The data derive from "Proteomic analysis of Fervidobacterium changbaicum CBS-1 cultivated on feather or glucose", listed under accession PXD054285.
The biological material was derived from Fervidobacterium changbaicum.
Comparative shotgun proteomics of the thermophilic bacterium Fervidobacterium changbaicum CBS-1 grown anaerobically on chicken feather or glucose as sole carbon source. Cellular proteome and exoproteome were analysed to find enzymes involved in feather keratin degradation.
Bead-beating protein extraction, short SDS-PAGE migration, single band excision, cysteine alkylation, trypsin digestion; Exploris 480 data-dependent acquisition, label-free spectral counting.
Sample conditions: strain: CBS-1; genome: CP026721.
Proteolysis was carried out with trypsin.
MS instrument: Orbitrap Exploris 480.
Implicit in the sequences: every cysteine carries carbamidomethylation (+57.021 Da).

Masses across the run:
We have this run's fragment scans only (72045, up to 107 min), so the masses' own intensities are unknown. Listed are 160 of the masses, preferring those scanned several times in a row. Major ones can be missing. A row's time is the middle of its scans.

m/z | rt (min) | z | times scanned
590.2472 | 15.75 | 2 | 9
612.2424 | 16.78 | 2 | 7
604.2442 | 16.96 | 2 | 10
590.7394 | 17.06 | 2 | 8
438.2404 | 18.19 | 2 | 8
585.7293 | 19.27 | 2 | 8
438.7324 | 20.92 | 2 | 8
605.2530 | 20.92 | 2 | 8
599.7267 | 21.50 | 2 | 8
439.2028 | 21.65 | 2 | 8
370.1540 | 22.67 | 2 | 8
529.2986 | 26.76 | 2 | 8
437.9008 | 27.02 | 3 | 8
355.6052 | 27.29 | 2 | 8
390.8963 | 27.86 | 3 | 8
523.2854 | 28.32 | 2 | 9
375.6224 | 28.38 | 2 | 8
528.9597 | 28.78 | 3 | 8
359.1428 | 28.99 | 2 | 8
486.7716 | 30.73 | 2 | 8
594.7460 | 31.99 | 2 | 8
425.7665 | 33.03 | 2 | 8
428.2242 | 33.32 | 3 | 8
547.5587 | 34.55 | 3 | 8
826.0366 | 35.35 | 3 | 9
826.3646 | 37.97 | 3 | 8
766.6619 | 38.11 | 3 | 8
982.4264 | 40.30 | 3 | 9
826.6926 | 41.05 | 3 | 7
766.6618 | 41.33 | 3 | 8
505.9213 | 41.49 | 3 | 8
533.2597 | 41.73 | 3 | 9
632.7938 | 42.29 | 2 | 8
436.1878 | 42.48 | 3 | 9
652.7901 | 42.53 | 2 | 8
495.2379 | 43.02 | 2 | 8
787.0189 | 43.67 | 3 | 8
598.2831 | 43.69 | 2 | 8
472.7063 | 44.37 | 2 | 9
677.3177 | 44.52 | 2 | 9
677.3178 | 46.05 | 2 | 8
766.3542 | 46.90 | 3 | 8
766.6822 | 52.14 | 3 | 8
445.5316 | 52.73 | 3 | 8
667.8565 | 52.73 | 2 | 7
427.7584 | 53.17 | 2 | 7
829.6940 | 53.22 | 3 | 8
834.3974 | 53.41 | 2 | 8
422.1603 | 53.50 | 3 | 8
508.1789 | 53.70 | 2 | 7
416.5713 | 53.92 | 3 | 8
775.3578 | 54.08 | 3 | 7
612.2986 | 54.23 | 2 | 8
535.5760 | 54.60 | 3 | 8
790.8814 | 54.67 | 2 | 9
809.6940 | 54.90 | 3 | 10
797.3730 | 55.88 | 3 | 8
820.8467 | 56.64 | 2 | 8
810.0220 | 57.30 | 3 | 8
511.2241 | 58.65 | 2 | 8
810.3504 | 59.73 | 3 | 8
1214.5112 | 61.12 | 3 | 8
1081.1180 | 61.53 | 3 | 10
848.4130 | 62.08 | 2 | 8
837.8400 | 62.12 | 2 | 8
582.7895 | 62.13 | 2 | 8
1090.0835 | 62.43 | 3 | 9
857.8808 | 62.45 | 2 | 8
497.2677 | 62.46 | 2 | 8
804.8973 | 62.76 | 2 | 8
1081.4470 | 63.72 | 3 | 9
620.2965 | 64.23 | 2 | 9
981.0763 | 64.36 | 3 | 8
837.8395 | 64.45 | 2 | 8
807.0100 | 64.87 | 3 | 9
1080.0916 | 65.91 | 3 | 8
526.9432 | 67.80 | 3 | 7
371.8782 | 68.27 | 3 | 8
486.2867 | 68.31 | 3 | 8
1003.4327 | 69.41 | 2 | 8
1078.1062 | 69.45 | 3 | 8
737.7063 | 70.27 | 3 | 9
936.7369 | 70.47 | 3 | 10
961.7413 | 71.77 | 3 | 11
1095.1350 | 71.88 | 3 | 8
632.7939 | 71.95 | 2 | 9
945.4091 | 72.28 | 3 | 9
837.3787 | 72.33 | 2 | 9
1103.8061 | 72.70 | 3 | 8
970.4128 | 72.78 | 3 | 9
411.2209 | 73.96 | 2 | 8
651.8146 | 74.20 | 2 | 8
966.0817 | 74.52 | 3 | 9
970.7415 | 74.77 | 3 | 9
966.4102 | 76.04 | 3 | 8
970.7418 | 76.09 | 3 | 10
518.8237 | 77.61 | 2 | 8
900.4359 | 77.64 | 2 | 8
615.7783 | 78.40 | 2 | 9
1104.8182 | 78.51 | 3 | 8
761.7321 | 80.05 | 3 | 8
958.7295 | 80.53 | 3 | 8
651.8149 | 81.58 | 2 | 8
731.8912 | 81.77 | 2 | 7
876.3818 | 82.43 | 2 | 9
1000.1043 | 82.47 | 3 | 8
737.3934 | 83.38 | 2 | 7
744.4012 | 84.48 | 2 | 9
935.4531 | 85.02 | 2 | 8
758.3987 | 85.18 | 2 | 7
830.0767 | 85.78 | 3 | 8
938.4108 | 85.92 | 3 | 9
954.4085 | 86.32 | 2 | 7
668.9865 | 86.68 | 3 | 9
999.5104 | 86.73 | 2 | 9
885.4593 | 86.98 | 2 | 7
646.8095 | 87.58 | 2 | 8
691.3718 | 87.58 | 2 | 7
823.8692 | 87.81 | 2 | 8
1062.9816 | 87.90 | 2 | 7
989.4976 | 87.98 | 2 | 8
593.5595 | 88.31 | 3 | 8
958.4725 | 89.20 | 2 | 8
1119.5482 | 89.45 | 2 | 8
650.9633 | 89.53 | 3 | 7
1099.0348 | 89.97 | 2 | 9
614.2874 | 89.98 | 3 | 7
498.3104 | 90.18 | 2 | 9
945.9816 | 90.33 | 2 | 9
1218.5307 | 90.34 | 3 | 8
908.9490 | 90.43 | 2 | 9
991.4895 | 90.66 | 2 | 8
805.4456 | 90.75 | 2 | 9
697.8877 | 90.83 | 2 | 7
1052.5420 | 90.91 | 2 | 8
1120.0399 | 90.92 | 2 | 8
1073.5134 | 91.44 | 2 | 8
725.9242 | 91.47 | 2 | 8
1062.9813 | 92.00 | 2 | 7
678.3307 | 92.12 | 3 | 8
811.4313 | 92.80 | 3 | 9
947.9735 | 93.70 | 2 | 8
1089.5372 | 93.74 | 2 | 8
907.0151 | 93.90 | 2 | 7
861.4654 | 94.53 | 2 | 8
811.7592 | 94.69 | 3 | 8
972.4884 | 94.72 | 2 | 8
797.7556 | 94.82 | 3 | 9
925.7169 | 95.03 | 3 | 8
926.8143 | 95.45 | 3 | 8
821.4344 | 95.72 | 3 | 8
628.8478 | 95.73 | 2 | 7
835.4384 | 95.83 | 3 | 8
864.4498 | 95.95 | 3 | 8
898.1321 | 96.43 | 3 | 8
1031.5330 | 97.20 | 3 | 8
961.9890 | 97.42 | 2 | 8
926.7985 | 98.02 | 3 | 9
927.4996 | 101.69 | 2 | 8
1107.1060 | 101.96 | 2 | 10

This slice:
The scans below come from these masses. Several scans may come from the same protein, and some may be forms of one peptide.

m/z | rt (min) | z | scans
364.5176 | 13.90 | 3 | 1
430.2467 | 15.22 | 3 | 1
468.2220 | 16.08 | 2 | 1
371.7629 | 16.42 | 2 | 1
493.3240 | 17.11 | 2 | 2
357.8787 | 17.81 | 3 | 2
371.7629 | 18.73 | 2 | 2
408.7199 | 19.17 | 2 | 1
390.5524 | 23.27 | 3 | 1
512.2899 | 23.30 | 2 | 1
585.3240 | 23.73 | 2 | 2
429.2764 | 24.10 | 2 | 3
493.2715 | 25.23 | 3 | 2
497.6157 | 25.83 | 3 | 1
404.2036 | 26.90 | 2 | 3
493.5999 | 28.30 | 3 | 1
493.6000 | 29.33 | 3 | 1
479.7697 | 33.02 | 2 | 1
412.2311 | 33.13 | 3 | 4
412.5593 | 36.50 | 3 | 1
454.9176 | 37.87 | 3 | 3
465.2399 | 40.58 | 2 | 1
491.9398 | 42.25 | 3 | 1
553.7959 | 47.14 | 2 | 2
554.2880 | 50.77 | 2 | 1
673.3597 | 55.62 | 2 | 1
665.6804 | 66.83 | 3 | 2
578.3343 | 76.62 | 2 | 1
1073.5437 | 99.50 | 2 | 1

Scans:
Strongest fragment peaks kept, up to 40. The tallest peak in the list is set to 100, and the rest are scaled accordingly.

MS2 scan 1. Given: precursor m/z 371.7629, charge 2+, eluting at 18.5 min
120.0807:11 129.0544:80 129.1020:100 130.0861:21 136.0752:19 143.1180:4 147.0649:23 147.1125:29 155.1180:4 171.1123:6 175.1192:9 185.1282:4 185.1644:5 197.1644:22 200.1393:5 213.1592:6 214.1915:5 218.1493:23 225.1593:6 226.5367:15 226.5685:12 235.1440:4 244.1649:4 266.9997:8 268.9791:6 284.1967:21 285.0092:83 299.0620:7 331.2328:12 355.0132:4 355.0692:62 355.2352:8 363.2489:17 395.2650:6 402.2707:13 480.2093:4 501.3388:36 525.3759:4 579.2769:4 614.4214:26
Annotated peaks: y1-H2O = 129.10, y1-NH3 = 130.09, y1 = 147.11, y2-H2O = 200.14, a2 = 214.19, y2 = 218.15, b2-NH3 = 225.16, int IVA = 284.20, y3 = 331.23, int VALA = 355.24, precursor-NH3²⁺ = 363.25, b4-NH3 = 395.27, y4 = 402.27, y5 = 501.34, b5 = 525.38, y6 = 614.42
Suggested sequence: KIVALAK
Reliability: 0.99
Protein: Uncharacterized protein (CBS1_04960, A0ABX5QRW9)

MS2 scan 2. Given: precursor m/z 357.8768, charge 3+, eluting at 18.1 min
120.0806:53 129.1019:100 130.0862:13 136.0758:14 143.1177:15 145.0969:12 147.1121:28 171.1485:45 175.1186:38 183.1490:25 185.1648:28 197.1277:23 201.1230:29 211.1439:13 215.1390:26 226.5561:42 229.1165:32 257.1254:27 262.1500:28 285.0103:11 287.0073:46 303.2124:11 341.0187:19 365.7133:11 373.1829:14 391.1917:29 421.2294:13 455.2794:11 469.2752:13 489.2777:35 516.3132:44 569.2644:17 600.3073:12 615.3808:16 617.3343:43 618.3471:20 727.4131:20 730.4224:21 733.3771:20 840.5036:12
Annotated peaks: y1-H2O = 129.10, y1-NH3 = 130.09, y1 = 147.11, a2 = 185.16, y2 = 303.21, y6²⁺ = 365.71, y7-H2O²⁺ = 421.23, b4 = 455.28, y4 = 489.28, y5-NH3 = 600.31, y5 = 617.33, y6 = 730.42
Suggested sequence: IVEIQGERK
Reliability: 0.99
Protein: Uncharacterized protein (CBS1_04960, A0ABX5QRW9)

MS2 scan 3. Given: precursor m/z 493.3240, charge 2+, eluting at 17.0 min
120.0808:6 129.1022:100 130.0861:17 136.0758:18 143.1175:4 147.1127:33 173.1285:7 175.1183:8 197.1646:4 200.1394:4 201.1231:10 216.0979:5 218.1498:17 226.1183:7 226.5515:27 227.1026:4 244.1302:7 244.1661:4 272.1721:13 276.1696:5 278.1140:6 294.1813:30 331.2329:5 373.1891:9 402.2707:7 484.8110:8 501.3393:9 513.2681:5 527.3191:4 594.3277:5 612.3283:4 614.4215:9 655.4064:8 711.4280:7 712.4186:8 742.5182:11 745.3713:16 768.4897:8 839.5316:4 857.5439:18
Against scan 1, the neutral mass is about 243.12 Da heavier. The peaks in common include scan 1's y1, y2, y3, y4, y5 and y6. Moved by the same mass: that scan's b5 to 768.49 (b7 here).
Annotated peaks: y1-H2O = 129.10, y1-NH3 = 130.09, y1 = 147.11, y2-H2O = 200.14, y2-NH3 = 201.12, y2 = 218.15, b2-H2O = 226.12, b2-NH3 = 227.10, b2 = 244.13, y3 = 331.23, y4 = 402.27, precursor-NH3²⁺ = 484.81, y5 = 501.34, y6 = 614.42, b6 = 655.41, y7 = 742.52, b7 = 768.49, b8 = 839.53, y8 = 857.54
Suggested sequence: KDKIVALAK
Reliability: 0.99
Protein: Uncharacterized protein (CBS1_04960, A0ABX5QRW9)

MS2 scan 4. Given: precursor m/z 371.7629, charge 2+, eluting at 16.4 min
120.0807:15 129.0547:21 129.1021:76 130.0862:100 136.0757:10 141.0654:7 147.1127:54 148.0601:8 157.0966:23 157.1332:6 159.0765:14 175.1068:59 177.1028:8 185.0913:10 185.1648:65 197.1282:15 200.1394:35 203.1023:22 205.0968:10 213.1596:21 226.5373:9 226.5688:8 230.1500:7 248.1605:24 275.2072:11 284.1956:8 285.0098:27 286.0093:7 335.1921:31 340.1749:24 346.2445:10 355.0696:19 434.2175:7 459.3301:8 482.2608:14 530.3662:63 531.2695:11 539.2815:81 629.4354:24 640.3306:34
Annotated peaks: y1-H2O = 129.10, y1-NH3 = 130.09, y1 = 147.11, a2 = 185.16, b2 = 213.16, y2 = 275.21, b3 = 284.20, y3 = 346.24, y4 = 459.33, y5 = 530.37, y6 = 629.44
Suggested sequence: IVALAKK
Reliability: 0.99
Protein: Uncharacterized protein (CBS1_04960, A0ABX5QRW9)

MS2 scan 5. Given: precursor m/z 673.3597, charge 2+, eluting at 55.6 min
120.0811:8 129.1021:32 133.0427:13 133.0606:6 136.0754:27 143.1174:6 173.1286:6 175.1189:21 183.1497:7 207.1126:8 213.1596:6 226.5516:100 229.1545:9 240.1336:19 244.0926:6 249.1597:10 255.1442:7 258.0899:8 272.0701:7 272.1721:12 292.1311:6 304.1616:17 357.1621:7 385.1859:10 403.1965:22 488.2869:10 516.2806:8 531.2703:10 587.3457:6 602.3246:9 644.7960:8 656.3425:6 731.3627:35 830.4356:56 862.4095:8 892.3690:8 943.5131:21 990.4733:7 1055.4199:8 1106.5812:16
Annotated peaks: imm. Y = 136.08, y1 = 175.12, int IV = 213.16, b2 = 240.13, y2 = 304.16, b3-H2O = 385.19, b3 = 403.20, a4 = 488.29, b4 = 516.28, y5 = 602.32, y6 = 731.36, y7 = 830.44, y8 = 943.51, y9 = 1106.58
Suggested sequence: [Gln->pyro-Glu]-QKYIVEIQGER
Reliability: 0.99
Protein: Uncharacterized protein (CBS1_04960, A0ABX5QRW9)

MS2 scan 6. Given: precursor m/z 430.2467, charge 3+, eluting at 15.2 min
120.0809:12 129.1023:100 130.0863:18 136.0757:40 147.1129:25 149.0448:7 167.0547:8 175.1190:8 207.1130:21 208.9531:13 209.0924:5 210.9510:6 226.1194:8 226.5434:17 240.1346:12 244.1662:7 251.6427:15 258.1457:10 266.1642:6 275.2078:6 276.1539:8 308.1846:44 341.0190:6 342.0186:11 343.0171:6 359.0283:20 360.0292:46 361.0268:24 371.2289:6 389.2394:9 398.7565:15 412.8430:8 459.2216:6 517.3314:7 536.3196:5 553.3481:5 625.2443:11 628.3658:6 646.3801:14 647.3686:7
Annotated peaks: y1-H2O = 129.10, y1-NH3 = 130.09, imm. Y = 136.08, y1 = 147.11, y2-H2O = 258.15, b2 = 266.16, y2 = 276.15, y3-H2O = 371.23, y3 = 389.24, y4 = 517.33, y5-H2O = 628.37, y5 = 646.38
Suggested sequence: HKTYIEKIEK
Reliability: 0.99
Protein: Uncharacterized protein (CBS1_04960, A0ABX5QRW9)

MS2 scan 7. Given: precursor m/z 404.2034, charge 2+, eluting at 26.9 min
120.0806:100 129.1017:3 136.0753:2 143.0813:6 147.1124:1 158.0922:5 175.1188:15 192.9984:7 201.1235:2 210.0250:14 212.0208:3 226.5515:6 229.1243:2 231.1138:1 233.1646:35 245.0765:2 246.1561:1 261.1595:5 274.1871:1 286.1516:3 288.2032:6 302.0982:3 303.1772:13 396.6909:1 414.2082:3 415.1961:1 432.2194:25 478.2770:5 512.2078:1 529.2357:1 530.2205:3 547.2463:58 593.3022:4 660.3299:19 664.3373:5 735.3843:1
Annotated peaks: imm. F = 120.08, y1-NH3 = 158.09, y1 = 175.12, a2 = 233.16, int DE = 245.08, y2 = 246.16, b2 = 261.16, y3-NH3 = 286.15, int DEG = 302.10, y3 = 303.18, y4-H2O = 414.21, y4-NH3 = 415.20, y4 = 432.22, y5-H2O = 529.24, y5-NH3 = 530.22, y5 = 547.25, y6 = 660.33
Suggested sequence: FLDEGAR
Reliability: 0.99
Protein: Uncharacterized protein (CBS1_04960, A0ABX5QRW9)

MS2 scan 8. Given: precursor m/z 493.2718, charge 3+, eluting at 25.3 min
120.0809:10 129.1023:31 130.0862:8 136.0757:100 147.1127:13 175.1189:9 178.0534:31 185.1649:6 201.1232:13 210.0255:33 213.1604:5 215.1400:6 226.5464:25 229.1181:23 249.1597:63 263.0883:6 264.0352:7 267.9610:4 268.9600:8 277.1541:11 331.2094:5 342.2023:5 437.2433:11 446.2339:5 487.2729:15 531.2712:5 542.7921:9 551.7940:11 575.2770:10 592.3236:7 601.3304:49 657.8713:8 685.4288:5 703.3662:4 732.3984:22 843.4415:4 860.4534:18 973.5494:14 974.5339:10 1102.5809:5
Annotated peaks: y1-H2O = 129.10, y1-NH3 = 130.09, imm. Y = 136.08, y1 = 147.11, int IV-CO = 185.16, int VE-CO = 201.12, int IV = 213.16, int VE = 229.12, a2 = 249.16, b2 = 277.15, int IVE = 342.20, y8²⁺ = 487.27, y9-H2O²⁺ = 542.79, y9²⁺ = 551.79, y10-H2O²⁺ = 592.32, y10²⁺ = 601.33, y11²⁺ = 657.87, y6 = 732.40, y7 = 860.45, y8 = 973.55, y9 = 1102.58
Suggested sequence: YIVEIQGERKDK
Reliability: 0.99
Protein: Uncharacterized protein (CBS1_04960, A0ABX5QRW9)

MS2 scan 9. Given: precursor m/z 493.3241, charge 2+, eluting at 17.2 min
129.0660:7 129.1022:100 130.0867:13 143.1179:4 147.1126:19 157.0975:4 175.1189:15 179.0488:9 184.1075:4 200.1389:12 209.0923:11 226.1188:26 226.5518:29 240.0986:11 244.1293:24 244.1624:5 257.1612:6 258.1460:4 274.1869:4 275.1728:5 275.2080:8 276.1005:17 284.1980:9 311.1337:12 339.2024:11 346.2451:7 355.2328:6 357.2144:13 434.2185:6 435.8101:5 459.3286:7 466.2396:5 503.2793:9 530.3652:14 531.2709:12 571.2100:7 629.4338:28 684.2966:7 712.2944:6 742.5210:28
Compared with scan 4, the neutral mass is about 243.12 Da heavier. The peaks in common include scan 4's y1, y2, y3, y4, y5 and y6.
Annotated peaks: y1-H2O = 129.10, y1-NH3 = 130.09, y1 = 147.11, b2-H2O = 226.12, b2 = 244.13, y2 = 275.21, int IVA = 284.20, b3-H2O = 339.20, y3 = 346.25, int VALA = 355.23, b3 = 357.21, y8²⁺ = 435.81, y4 = 459.33, y5 = 530.37, y6 = 629.43, y7 = 742.52
Suggested sequence: DKIVALAKK
Reliability: 0.99
Protein: Uncharacterized protein (CBS1_04960, A0ABX5QRW9)

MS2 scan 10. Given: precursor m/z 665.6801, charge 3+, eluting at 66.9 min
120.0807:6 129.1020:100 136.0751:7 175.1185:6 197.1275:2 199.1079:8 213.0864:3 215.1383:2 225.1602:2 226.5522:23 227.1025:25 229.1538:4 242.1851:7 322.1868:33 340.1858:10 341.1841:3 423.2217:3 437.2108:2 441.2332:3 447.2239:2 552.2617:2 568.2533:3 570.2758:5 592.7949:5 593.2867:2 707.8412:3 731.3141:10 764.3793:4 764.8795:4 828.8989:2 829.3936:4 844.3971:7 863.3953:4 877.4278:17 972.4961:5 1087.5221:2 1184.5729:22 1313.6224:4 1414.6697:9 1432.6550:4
Annotated peaks: imm. F = 120.08, imm. Y = 136.08, y1 = 175.12, int IT-H2O = 197.13, int PE-CO = 199.11, int PD = 213.09, int IT = 215.14, b2-NH3 = 225.16, int PE = 227.10, b2 = 242.19, y2 = 322.19, int PEI = 340.19, int PDK = 341.18, y3 = 437.21, int PEIT = 441.23, y4 = 568.25, int PEITE = 570.28, y9²⁺ = 592.79, y11²⁺ = 707.84, y5 = 731.31, y12²⁺ = 764.38, y12²⁺ M+1 = 764.88, y13²⁺ = 828.90, y13²⁺ M+1 = 829.39, y6 = 844.40, y14²⁺ = 877.43, y7 = 972.50, y8 = 1087.52, y9 = 1184.57, y10 = 1313.62, y11 = 1414.67
Suggested sequence: IKPEITEPDKLYMDFR
Reliability: 0.99
Protein: Uncharacterized protein (CBS1_04960, A0ABX5QRW9)

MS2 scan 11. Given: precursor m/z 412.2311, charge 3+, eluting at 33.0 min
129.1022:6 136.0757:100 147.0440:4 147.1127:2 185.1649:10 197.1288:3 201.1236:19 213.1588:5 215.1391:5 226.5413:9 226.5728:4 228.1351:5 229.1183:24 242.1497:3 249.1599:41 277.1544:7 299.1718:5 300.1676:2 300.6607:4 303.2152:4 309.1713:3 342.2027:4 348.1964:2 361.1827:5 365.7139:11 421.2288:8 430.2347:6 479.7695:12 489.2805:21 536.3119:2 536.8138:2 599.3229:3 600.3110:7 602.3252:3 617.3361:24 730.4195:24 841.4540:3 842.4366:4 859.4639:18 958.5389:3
Against scan 2, the neutral mass is about 163.06 Da heavier. Recurring here: scan 2's y1, y2, y4, y5, y6 and y6²⁺.
Annotated peaks: y1-H2O = 129.10, imm. Y = 136.08, y1 = 147.11, int IV-CO = 185.16, int VE-CO = 201.12, int IV = 213.16, int VE = 229.12, int IQ = 242.15, a2 = 249.16, b2 = 277.15, int IQG = 299.17, y5-H2O²⁺ = 300.17, y5-NH3²⁺ = 300.66, y2 = 303.22, y5²⁺ = 309.17, int IVE = 342.20, y6²⁺ = 365.71, y7-H2O²⁺ = 421.23, y7²⁺ = 430.23, y8²⁺ = 479.77, y4 = 489.28, y9²⁺ = 536.31, y9²⁺ M+1 = 536.81, y5-H2O = 599.32, y5-NH3 = 600.31, y5 = 617.34, y6 = 730.42, y7-H2O = 841.45, y7-NH3 = 842.44, y7 = 859.46, y8 = 958.54
Suggested sequence: YIVEIQGERK
Reliability: 0.99
Protein: Uncharacterized protein (CBS1_04960, A0ABX5QRW9)

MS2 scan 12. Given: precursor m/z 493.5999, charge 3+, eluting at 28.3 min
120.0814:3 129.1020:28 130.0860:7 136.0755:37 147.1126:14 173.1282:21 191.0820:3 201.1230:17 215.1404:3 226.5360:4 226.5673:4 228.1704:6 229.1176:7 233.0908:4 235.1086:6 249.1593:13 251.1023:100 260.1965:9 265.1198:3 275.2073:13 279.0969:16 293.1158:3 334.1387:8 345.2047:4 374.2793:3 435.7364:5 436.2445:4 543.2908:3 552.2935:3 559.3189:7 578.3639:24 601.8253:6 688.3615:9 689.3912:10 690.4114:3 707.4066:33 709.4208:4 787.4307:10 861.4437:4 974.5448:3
Relative to scan 8, the neutral mass is about 0.98 Da heavier. The peaks in common include that scan's y1. Shifted by that mass, divided by the ion's charge: that scan's y7 to 861.44, y8 to 974.54, y9²⁺ to 552.29, y10²⁺ to 601.83.
Annotated peaks: y1-H2O = 129.10, y1-NH3 = 130.09, imm. Y = 136.08, y1 = 147.11, a2 = 249.16, y9-H2O²⁺ = 543.29, y9²⁺ = 552.29, y10²⁺ = 601.83, y7 = 861.44, y8 = 974.54
Suggested sequence: YIVEIQ[Deamidated]GERKDK
Reliability: 0.75
Protein: Uncharacterized protein (CBS1_04960, A0ABX5QRW9), if the peptide is right

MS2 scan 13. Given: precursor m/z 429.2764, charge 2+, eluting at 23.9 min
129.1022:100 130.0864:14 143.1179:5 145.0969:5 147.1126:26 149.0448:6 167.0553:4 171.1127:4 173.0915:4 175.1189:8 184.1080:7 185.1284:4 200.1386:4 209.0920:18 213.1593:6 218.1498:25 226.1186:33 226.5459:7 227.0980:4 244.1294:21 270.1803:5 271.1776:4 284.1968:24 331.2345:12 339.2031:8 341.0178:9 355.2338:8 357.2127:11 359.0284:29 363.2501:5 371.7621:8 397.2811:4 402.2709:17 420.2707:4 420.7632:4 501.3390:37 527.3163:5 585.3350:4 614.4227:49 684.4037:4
Compared with scan 1, the neutral mass is about 115.03 Da heavier. Shared peaks include that scan's y1, y2, y3, y4, y5 and y6.
Annotated peaks: y1-H2O = 129.10, y1-NH3 = 130.09, int VA-CO = 143.12, y1 = 147.11, int VA = 171.11, int AL = 185.13, y2-H2O = 200.14, int IV = 213.16, y2 = 218.15, b2-H2O = 226.12, b2 = 244.13, int IVA = 284.20, y3 = 331.23, b3-H2O = 339.20, int VALA = 355.23, b3 = 357.21, y7-NH3²⁺ = 363.25, y7²⁺ = 371.76, int IVAL = 397.28, y4 = 402.27, precursor-H2O²⁺ = 420.27, precursor-NH3²⁺ = 420.76, y5 = 501.34, b5 = 527.32, y6 = 614.42
Suggested sequence: DKIVALAK
Reliability: 0.99
Protein: Uncharacterized protein (CBS1_04960, A0ABX5QRW9)

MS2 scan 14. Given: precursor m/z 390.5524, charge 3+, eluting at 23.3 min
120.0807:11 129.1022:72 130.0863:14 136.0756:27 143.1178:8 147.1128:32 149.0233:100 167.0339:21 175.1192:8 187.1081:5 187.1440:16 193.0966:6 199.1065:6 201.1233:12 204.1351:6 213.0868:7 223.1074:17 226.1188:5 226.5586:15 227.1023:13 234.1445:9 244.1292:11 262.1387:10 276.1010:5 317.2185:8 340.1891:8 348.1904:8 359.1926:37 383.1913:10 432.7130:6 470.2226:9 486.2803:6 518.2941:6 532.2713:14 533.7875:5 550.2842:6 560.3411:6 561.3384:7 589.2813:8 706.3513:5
Relative to scan 10, this peptide measures about 825.38 Da lighter. Shifted by that mass: scan 10's y7 to 147.11 (y1 here), y8 to 262.14 (y2 here), y9 to 359.19 (y3 here), y11 to 589.28 (y5 here).
Annotated peaks: y1-H2O = 129.10, y1-NH3 = 130.09, y1 = 147.11, y2-H2O = 244.13, y2 = 262.14, int PEI = 340.19, y3 = 359.19, y4-H2O = 470.22, y5 = 589.28
Suggested sequence: IKPEITEPDK
Reliability: 0.90
Protein: Uncharacterized protein (CBS1_04960, A0ABX5QRW9)

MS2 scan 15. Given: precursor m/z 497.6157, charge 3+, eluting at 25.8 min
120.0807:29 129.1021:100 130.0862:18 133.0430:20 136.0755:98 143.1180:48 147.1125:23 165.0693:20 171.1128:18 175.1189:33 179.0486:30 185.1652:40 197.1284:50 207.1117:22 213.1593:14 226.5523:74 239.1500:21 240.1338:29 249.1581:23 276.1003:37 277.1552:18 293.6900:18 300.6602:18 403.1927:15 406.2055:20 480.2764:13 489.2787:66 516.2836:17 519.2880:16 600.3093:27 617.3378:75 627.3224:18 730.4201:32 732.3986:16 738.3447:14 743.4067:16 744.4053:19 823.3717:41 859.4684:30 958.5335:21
Compared with scan 11, this peptide measures about 256.15 Da heavier. The peaks in common include that scan's y1, y4, y5, y6, y7 and y8.
Annotated peaks: b2-H2O²⁺ = 120.08, y1-H2O = 129.10, y1-NH3 = 130.09, imm. Y = 136.08, y1 = 147.11, int IV-CO = 185.17, int IV = 213.16, b2-H2O = 239.15, b2-NH3 = 240.13, int YI-CO = 249.16, int YI = 277.16, y5-NH3²⁺ = 300.66, y4 = 489.28, b4-NH3 = 516.28, y5-NH3 = 600.31, y5 = 617.34, y6 = 730.42, b6-H2O = 743.41, y7 = 859.47, y8 = 958.53
Suggested sequence: QKYIVEIQGERK
Reliability: 0.99
Protein: Uncharacterized protein (CBS1_04960, A0ABX5QRW9)

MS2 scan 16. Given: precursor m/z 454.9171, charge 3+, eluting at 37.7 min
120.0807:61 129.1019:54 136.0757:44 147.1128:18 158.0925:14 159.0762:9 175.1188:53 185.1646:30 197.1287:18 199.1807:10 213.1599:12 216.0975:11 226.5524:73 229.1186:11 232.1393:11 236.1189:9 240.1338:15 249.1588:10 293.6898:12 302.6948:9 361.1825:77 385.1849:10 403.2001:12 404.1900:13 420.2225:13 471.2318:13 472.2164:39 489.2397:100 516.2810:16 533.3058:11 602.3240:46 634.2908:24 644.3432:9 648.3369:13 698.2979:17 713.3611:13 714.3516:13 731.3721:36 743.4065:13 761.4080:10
Compared with scan 5, this peptide measures about 17.02 Da heavier. Recurring here: that scan's y1, y5 and y6. Moved by the same mass: scan 5's b3 to 420.22, b4 to 533.31.
Annotated peaks: b2-H2O²⁺ = 120.08, imm. Y = 136.08, y1-NH3 = 158.09, y1 = 175.12, int IV-CO = 185.16, int IV = 213.16, int VE = 229.12, y4-H2O²⁺ = 236.12, b2-NH3 = 240.13, y3 = 361.18, b3-NH3 = 403.20, b3 = 420.22, y4-H2O = 471.23, y4-NH3 = 472.22, y4 = 489.24, b4-NH3 = 516.28, b4 = 533.31, y5 = 602.32, y6-H2O = 713.36, y6 = 731.37, b6-H2O = 743.41, b6 = 761.41
Suggested sequence: QKYIVEIQGER
Reliability: 0.99
Protein: Uncharacterized protein (CBS1_04960, A0ABX5QRW9)

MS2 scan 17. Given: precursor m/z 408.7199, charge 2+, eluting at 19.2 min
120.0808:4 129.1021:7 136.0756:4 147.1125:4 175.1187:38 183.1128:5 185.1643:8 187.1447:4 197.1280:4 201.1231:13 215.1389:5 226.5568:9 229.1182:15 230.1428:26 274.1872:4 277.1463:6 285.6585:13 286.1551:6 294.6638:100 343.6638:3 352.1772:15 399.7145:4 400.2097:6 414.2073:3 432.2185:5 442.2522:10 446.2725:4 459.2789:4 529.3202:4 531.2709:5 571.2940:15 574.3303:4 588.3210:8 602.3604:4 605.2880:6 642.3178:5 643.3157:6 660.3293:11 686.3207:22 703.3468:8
Annotated peaks: y1 = 175.12, a2 = 201.12, b2 = 229.12, y4²⁺ = 230.14, y5-H2O²⁺ = 285.66, y5²⁺ = 294.66, y6-NH3²⁺ = 343.66, y6²⁺ = 352.18, precursor-H2O²⁺ = 399.71, precursor-NH3²⁺ = 400.21, int EGAR = 414.21, y4-NH3 = 442.25, y4 = 459.28, y5-NH3 = 571.29, y5 = 588.32, b6 = 642.32, y6-NH3 = 686.32, y6 = 703.35
Suggested sequence: LDEGARR
Reliability: 0.90
Protein: Uncharacterized protein (CBS1_04960, A0ABX5QRW9)

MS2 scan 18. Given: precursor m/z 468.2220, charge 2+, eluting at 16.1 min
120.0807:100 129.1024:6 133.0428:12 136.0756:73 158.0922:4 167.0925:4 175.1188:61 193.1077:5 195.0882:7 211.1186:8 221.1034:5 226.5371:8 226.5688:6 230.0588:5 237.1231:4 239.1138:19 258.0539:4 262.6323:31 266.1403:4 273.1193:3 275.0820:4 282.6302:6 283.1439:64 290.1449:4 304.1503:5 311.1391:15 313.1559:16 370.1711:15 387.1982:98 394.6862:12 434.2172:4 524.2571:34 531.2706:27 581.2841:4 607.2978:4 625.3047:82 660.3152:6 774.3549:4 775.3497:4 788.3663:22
Annotated peaks: imm. F = 120.08, imm. Y = 136.08, y1-NH3 = 158.09, y1 = 175.12, int TH-CO = 211.12, int TH-H2O = 221.10, int TH = 239.11, y4²⁺ = 262.63, y2-NH3 = 273.12, a2 = 283.14, y2 = 290.14, y5-H2O²⁺ = 304.15, b2 = 311.14, y5²⁺ = 313.16, y3-NH3 = 370.17, y3 = 387.20, y6²⁺ = 394.69, y4 = 524.26, y5-H2O = 607.30, y5 = 625.30, y6 = 788.37
Suggested sequence: FYTHPDR
Reliability: 0.99
Protein: Uncharacterized protein (CBS1_04960, A0ABX5QRW9)

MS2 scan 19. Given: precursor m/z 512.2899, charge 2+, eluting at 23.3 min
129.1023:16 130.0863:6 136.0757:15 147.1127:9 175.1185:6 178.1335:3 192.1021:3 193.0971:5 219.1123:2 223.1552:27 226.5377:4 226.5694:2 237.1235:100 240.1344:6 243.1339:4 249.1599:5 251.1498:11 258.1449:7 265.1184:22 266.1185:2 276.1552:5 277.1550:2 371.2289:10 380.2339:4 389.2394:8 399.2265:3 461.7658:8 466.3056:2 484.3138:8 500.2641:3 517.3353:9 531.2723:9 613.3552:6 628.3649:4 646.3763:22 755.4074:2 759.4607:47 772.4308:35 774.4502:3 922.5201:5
Against scan 6, this peptide measures about 265.15 Da lighter. The peaks in common include that scan's y1, y2, y3, y4 and y5.
Annotated peaks: y1-H2O = 129.10, y1-NH3 = 130.09, imm. Y = 136.08, y1 = 147.11, a2 = 237.12, int IE = 243.13, int YI-CO = 249.16, y2-H2O = 258.14, b2 = 265.12, y2 = 276.16, int YI = 277.16, y3-H2O = 371.23, y6²⁺ = 380.23, y3 = 389.24, y7²⁺ = 461.77, int IEKI = 484.31, y4 = 517.34, y5-H2O = 628.36, y5 = 646.38, y6 = 759.46, y7 = 922.52
Suggested sequence: TYIEKIEK
Reliability: 0.99
Protein: Uncharacterized protein (CBS1_04960, A0ABX5QRW9)

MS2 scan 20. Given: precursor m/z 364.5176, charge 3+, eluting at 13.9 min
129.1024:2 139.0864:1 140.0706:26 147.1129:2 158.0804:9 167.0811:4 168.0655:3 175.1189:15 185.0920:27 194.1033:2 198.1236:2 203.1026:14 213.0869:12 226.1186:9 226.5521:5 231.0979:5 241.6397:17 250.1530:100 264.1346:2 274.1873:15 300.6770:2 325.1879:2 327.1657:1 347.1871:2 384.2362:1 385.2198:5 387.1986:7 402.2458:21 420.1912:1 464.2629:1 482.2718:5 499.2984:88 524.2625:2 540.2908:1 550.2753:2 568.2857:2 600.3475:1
Compared with scan 18, the neutral mass is about 156.10 Da heavier. Recurring here: scan 18's y1, y3 and y4.
Annotated peaks: y1 = 175.12, y3²⁺ = 194.10, y3 = 387.20, y4 = 524.26, a4 = 540.29, b4-H2O = 550.28, b4 = 568.29
Suggested sequence: RFYTHPDR
Reliability: 0.90
Protein: Uncharacterized protein (CBS1_04960, A0ABX5QRW9)

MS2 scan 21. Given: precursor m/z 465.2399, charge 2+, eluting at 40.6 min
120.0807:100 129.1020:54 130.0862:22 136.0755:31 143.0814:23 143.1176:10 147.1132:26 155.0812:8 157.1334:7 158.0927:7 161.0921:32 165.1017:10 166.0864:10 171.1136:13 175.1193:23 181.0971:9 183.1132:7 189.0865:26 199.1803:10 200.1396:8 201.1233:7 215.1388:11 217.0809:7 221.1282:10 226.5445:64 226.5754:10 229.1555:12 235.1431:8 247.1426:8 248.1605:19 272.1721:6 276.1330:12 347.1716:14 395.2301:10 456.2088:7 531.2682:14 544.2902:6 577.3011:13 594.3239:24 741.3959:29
Annotated peaks: imm. F = 120.08, y1-H2O = 129.10, y1-NH3 = 130.09, y1 = 147.11, a2 = 161.09, b2 = 189.09, y2 = 248.16, int FQ = 276.13, int FQA = 347.17, y3 = 395.23, y5-NH3 = 577.30, y5 = 594.32, y6 = 741.40
Suggested sequence: STFQAFTK
Reliability: 0.99
Protein: Uncharacterized protein (CBS1_04960, A0ABX5QRW9)

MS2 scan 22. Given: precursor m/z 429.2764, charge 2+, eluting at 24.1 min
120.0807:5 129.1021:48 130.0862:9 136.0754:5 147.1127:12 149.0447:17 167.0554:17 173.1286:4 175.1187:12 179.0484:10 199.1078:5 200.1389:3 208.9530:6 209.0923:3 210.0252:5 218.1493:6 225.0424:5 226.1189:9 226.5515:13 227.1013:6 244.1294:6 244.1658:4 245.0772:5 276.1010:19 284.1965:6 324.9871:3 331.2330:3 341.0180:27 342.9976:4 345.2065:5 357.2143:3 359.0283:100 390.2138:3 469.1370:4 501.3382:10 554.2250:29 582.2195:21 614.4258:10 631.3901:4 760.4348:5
Same precursor as scan 13 and at about the same time. Recurring here: that scan's b2, b3, y1, y2, y3, y5 and y6.
Annotated peaks: y1-H2O = 129.10, y1-NH3 = 130.09, y1 = 147.11, y2-H2O = 200.14, y2 = 218.15, b2-H2O = 226.12, b2-NH3 = 227.10, b2 = 244.13, y3 = 331.23, b3 = 357.21, y5 = 501.34, y6 = 614.43
Suggested sequence: DKIVALAK
Reliability: 0.99
Protein: Uncharacterized protein (CBS1_04960, A0ABX5QRW9)

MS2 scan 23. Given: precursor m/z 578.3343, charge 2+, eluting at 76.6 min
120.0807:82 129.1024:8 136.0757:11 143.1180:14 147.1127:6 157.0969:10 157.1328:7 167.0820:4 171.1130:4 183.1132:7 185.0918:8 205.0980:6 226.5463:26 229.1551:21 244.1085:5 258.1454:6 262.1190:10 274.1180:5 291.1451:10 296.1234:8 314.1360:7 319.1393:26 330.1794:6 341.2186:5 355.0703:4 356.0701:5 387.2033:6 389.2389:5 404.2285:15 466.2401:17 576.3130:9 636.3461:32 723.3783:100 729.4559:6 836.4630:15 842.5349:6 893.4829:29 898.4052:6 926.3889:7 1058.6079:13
Annotated peaks: y1-H2O = 129.10, y1 = 147.11, a2 = 157.10, b2-H2O = 167.08, b2 = 185.09, y2-H2O = 258.15, b3-H2O = 296.12, b3 = 314.14, y3 = 389.24, y6 = 729.46, y7 = 842.53, y9 = 1058.61
Suggested sequence: PSEILNILEK
Reliability: 0.95
Protein: Uncharacterized protein (CBS1_04960, A0ABX5QRW9)

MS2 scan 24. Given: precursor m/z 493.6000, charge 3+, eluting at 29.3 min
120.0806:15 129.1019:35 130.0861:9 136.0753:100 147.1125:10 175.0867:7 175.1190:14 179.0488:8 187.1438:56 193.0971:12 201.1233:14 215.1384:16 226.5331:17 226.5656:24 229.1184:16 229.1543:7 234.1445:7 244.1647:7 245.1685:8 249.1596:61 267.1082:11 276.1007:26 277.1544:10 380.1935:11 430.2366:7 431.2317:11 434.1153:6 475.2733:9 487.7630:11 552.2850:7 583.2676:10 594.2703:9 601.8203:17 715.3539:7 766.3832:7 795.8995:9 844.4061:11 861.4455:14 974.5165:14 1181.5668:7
Relative to scan 8, this peptide measures about 0.98 Da heavier. The peaks in common include scan 8's b2 and y1. Shifted by that mass, divided by the ion's charge: scan 8's y7 to 861.45, y8 to 974.52, y8²⁺ to 487.76, y9²⁺ to 552.29, y10²⁺ to 601.82.
Annotated peaks: y1-H2O = 129.10, y1-NH3 = 130.09, imm. Y = 136.08, y1 = 147.11, int VE-CO = 201.12, int VE = 229.12, a2 = 249.16, b2 = 277.15, y7²⁺ = 431.23, y8²⁺ = 487.76, y9²⁺ = 552.29, y10²⁺ = 601.82, y7-NH3 = 844.41, y7 = 861.45, y8 = 974.52
Suggested sequence: YIVEIQ[Deamidated]GERKDK
Reliability: 0.65
Protein: Uncharacterized protein (CBS1_04960, A0ABX5QRW9), if the peptide is right

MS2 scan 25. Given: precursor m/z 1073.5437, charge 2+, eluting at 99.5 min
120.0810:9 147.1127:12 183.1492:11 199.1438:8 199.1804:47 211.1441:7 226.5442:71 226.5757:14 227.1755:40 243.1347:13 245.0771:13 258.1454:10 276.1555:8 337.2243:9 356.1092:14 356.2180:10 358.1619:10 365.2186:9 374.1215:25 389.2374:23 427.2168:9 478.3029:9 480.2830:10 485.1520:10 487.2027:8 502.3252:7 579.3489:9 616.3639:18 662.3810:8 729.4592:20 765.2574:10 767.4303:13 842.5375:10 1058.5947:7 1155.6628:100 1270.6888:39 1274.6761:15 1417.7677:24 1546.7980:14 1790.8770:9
Compared with scan 23, the neutral mass is about 990.42 Da heavier. The peaks in common include scan 23's y1, y3, y6, y7 and y9.
Annotated peaks: imm. F = 120.08, y1 = 147.11, a2 = 199.18, b2 = 227.18, int LE = 243.13, int ED = 245.08, y2-H2O = 258.15, y2 = 276.16, int EDE-H2O = 356.11, b3 = 356.22, int LED = 358.16, int EDE = 374.12, y3 = 389.24, int PSEI = 427.22, int LEDE = 487.20, y4 = 502.33, y5 = 616.36, y6 = 729.46, y7 = 842.54, y9 = 1058.59, y10 = 1155.66, y11 = 1270.69, y12 = 1417.77, y13 = 1546.80, y15 = 1790.88
Suggested sequence: LLEDEEFDPSEILNILEK
Reliability: 0.99
Protein: Uncharacterized protein (CBS1_04960, A0ABX5QRW9)

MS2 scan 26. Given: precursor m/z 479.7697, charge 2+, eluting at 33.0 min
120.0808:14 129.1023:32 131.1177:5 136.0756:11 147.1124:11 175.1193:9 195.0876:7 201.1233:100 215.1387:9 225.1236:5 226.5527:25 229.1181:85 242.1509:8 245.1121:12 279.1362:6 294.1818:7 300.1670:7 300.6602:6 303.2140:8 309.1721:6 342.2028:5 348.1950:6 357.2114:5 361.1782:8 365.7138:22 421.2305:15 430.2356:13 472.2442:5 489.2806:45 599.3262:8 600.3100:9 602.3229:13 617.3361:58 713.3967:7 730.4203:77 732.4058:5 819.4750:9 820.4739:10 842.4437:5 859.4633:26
Against scan 2, the neutral mass is about 113.08 Da lighter. Shared peaks include that scan's y1, y2, y4, y5, y6 and y6²⁺. Moved by the same mass: that scan's b4 to 342.20 (b3 here).
Annotated peaks: y1-H2O = 129.10, y1 = 147.11, a2 = 201.12, b2 = 229.12, int IQ = 242.15, y5-H2O²⁺ = 300.17, y5-NH3²⁺ = 300.66, y2 = 303.21, y5²⁺ = 309.17, b3 = 342.20, y6²⁺ = 365.71, y7-H2O²⁺ = 421.23, y7²⁺ = 430.24, y4 = 489.28, y5-H2O = 599.33, y5-NH3 = 600.31, y5 = 617.34, y6-NH3 = 713.40, y6 = 730.42, y7-NH3 = 842.44, y7 = 859.46
Suggested sequence: VEIQGERK
Reliability: 0.99
Protein: Uncharacterized protein (CBS1_04960, A0ABX5QRW9)

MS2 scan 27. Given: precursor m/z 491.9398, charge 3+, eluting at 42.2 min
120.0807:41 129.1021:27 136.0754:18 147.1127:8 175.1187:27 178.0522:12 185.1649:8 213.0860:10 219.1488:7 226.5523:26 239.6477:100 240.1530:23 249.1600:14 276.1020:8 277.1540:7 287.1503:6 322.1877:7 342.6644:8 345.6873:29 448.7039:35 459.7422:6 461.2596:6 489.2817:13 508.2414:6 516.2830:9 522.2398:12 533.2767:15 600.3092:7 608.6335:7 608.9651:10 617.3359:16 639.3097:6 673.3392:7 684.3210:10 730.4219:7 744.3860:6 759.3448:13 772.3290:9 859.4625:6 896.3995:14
Against scan 15, this peptide measures about 17.03 Da lighter. Shared peaks include that scan's y1, y4, y5, y6 and y7.
Annotated peaks: y1-H2O = 129.10, imm. Y = 136.08, y1 = 147.11, y4 = 489.28, b4 = 516.28, y5-NH3 = 600.31, y5 = 617.34, y6 = 730.42, b6 = 744.39, y7 = 859.46
Suggested sequence: [Gln->pyro-Glu]-QKYIVEIQGERK
Reliability: 0.99
Protein: Uncharacterized protein (CBS1_04960, A0ABX5QRW9)

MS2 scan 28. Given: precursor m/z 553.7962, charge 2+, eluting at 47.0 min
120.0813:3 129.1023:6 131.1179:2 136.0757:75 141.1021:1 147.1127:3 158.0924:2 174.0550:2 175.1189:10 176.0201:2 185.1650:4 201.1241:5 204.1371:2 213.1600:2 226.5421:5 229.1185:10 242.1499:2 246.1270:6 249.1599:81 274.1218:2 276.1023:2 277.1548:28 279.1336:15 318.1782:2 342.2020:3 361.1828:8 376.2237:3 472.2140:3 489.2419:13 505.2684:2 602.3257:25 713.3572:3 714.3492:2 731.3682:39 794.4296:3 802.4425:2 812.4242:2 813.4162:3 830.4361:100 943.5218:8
Relative to scan 11, this peptide measures about 128.09 Da lighter. Recurring here: scan 11's b2. Moved by the same mass: that scan's y2 to 175.12 (y1 here), y4 to 361.18 (y3 here), y5 to 489.24 (y4 here), y6 to 602.33 (y5 here), y7 to 731.37 (y6 here).
Annotated peaks: imm. Y = 136.08, y1-NH3 = 158.09, y1 = 175.12, int IV-CO = 185.17, int VE-CO = 201.12, int IV = 213.16, int VE = 229.12, int IQ = 242.15, a2 = 249.16, b2 = 277.15, int IVE = 342.20, y3 = 361.18, b3 = 376.22, y4-NH3 = 472.21, y4 = 489.24, b4 = 505.27, y5 = 602.33, y6-H2O = 713.36, y6 = 731.37, y7-H2O = 812.42, y7-NH3 = 813.42, y7 = 830.44, y8 = 943.52
Suggested sequence: YIVEIQGER
Reliability: 0.99
Protein: Uncharacterized protein (CBS1_04960, A0ABX5QRW9)

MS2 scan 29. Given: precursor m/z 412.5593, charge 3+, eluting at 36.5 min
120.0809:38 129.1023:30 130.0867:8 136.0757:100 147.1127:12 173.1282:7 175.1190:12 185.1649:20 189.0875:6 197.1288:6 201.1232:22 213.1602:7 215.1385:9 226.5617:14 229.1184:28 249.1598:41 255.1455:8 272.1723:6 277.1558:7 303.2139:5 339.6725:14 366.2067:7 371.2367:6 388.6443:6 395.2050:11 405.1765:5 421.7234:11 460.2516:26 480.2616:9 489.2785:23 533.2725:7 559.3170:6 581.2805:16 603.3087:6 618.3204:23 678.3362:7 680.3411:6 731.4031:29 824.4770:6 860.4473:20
Compared with scan 11, this peptide measures about 0.98 Da heavier. Recurring here: scan 11's b2, y1, y2 and y4. Shifted by that mass, divided by the ion's charge: that scan's y5 to 618.32, y6 to 731.40, y6²⁺ to 366.21, y7 to 860.45, y8²⁺ to 480.26.
Annotated peaks: y1-H2O = 129.10, y1-NH3 = 130.09, imm. Y = 136.08, y1 = 147.11, int IV-CO = 185.16, int VE-CO = 201.12, int IV = 213.16, int VE = 229.12, a2 = 249.16, b2 = 277.16, y2 = 303.21, y6²⁺ = 366.21, y7-H2O²⁺ = 421.72, y8²⁺ = 480.26, y4 = 489.28, y5 = 618.32, y6 = 731.40, y7 = 860.45
Suggested sequence: YIVEIQ[Deamidated]GERK
Reliability: 0.99
Protein: Uncharacterized protein (CBS1_04960, A0ABX5QRW9)

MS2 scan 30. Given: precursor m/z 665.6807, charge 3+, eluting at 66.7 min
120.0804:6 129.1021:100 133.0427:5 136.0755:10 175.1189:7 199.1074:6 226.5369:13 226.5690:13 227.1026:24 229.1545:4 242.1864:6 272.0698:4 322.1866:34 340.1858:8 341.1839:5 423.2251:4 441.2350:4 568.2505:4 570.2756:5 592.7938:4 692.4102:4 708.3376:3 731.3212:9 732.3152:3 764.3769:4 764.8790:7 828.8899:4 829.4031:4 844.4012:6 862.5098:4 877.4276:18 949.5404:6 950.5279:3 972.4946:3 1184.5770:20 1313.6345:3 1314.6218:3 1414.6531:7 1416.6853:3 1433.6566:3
The same precursor as scan 10 and at about the same time. Recurring here: that scan's y7, y9, y9²⁺, y10, y11, y12²⁺, y13²⁺ and y14²⁺.
Annotated peaks: imm. F = 120.08, imm. Y = 136.08, y1 = 175.12, b2 = 242.19, y2 = 322.19, int PEI = 340.19, int PDK = 341.18, int PEIT = 441.24, y4 = 568.25, int PEITE = 570.28, y9²⁺ = 592.79, y5 = 731.32, y12²⁺ = 764.38, y12²⁺ M+1 = 764.88, y13²⁺ = 828.89, y6 = 844.40, y14²⁺ = 877.43, y7 = 972.49, y9 = 1184.58, y10 = 1313.63, y11 = 1414.65
Suggested sequence: IKPEITEPDKLYMDFR
Reliability: 0.99
Protein: Uncharacterized protein (CBS1_04960, A0ABX5QRW9)

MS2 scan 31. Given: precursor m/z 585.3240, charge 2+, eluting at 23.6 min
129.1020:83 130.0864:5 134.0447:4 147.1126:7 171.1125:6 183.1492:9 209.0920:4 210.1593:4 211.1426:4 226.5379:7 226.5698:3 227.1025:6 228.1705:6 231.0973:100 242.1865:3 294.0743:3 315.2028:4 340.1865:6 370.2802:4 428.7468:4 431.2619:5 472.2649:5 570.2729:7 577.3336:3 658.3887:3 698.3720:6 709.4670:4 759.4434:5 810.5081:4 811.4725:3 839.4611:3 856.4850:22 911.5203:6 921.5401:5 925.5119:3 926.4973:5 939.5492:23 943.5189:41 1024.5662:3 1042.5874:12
Annotated peaks: y1 = 134.04, y2 = 231.10, b2 = 242.19, int PEI = 340.19, b3 = 370.28, int PEITE = 570.27, b6 = 709.47, b7 = 810.51, b8-H2O = 921.54, b8 = 939.55
Suggested sequence: KIKPEITEPD
Reliability: 0.99
Protein: Uncharacterized protein (CBS1_04960, A0ABX5QRW9)

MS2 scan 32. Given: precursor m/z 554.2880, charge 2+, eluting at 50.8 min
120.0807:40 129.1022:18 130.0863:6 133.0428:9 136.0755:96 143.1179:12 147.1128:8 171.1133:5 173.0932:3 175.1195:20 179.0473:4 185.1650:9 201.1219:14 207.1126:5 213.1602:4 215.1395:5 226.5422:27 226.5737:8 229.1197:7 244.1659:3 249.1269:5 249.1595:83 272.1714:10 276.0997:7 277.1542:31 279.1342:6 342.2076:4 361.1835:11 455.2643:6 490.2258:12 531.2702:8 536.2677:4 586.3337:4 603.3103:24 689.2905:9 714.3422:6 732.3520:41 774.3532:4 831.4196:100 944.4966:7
Against scan 28, the neutral mass is about 0.98 Da heavier. Recurring here: that scan's b2, y1 and y3. Moved by the same mass: that scan's y4 to 490.23, y5 to 603.31, y6 to 732.35, y7 to 831.42, y8 to 944.50.
Annotated peaks: imm. Y = 136.08, y1 = 175.12, int IV-CO = 185.17, int VE-CO = 201.12, int IV = 213.16, int VE = 229.12, a2 = 249.16, b2 = 277.15, y3 = 361.18, y4 = 490.23, y5 = 603.31, y6-H2O = 714.34, y6 = 732.35, y7 = 831.42, y8 = 944.50
Suggested sequence: YIVEIQ[Deamidated]GER
Reliability: 0.99
Protein: Uncharacterized protein (CBS1_04960, A0ABX5QRW9)

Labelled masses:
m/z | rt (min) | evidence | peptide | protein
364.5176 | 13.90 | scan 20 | RFYTHPDR | Uncharacterized protein (A0ABX5QRW9)
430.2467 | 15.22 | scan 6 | HKTYIEKIEK | Uncharacterized protein (A0ABX5QRW9)
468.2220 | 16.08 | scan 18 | FYTHPDR | Uncharacterized protein (A0ABX5QRW9)
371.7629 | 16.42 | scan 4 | IVALAKK | Uncharacterized protein (A0ABX5QRW9)
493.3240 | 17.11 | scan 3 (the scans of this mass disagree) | KDKIVALAK | Uncharacterized protein (A0ABX5QRW9)
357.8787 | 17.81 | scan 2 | IVEIQGERK | Uncharacterized protein (A0ABX5QRW9)
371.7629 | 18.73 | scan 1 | KIVALAK | Uncharacterized protein (A0ABX5QRW9)
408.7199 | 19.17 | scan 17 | LDEGARR | Uncharacterized protein (A0ABX5QRW9)
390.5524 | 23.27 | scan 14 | IKPEITEPDK | Uncharacterized protein (A0ABX5QRW9)
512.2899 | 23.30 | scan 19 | TYIEKIEK | Uncharacterized protein (A0ABX5QRW9)
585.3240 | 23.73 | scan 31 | KIKPEITEPD | Uncharacterized protein (A0ABX5QRW9)
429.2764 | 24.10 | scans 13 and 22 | DKIVALAK | Uncharacterized protein (A0ABX5QRW9)
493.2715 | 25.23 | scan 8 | YIVEIQGERKDK | Uncharacterized protein (A0ABX5QRW9)
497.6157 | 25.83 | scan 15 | QKYIVEIQGERK | Uncharacterized protein (A0ABX5QRW9)
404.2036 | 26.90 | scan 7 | FLDEGAR | Uncharacterized protein (A0ABX5QRW9)
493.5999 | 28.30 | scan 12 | YIVEIQ[Deamidated]GERKDK (uncertain) | Uncharacterized protein (A0ABX5QRW9), if the peptide is right
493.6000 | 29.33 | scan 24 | YIVEIQ[Deamidated]GERKDK (uncertain) | Uncharacterized protein (A0ABX5QRW9), if the peptide is right
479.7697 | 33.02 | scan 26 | VEIQGERK | Uncharacterized protein (A0ABX5QRW9)
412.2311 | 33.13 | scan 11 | YIVEIQGERK | Uncharacterized protein (A0ABX5QRW9)
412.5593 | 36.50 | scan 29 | YIVEIQ[Deamidated]GERK | Uncharacterized protein (A0ABX5QRW9)
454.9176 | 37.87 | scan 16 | QKYIVEIQGER | Uncharacterized protein (A0ABX5QRW9)
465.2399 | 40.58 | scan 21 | STFQAFTK | Uncharacterized protein (A0ABX5QRW9)
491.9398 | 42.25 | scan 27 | [Gln->pyro-Glu]-QKYIVEIQGERK | Uncharacterized protein (A0ABX5QRW9)
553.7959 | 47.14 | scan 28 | YIVEIQGER | Uncharacterized protein (A0ABX5QRW9)
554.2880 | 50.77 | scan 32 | YIVEIQ[Deamidated]GER | Uncharacterized protein (A0ABX5QRW9)
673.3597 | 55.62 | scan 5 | [Gln->pyro-Glu]-QKYIVEIQGER | Uncharacterized protein (A0ABX5QRW9)
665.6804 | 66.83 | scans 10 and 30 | IKPEITEPDKLYMDFR | Uncharacterized protein (A0ABX5QRW9)
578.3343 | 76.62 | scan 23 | PSEILNILEK | Uncharacterized protein (A0ABX5QRW9)
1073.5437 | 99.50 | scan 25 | LLEDEEFDPSEILNILEK | Uncharacterized protein (A0ABX5QRW9)

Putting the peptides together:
- Scans 1, 2, 3, 4, 5, 6, 7, 8, 9, 10, 11, 13, 14, 15, 16, 17, 18, 19, 20, 21, 22, 23, 25, 26, 27, 28, 29, 30, 31 and 32: 24 peptides of Uncharacterized protein (CBS1_04960, A0ABX5QRW9). These scans cover residues 74-81 and 88-167 of its 521 residues. Scans 12 and 24 may belong here too.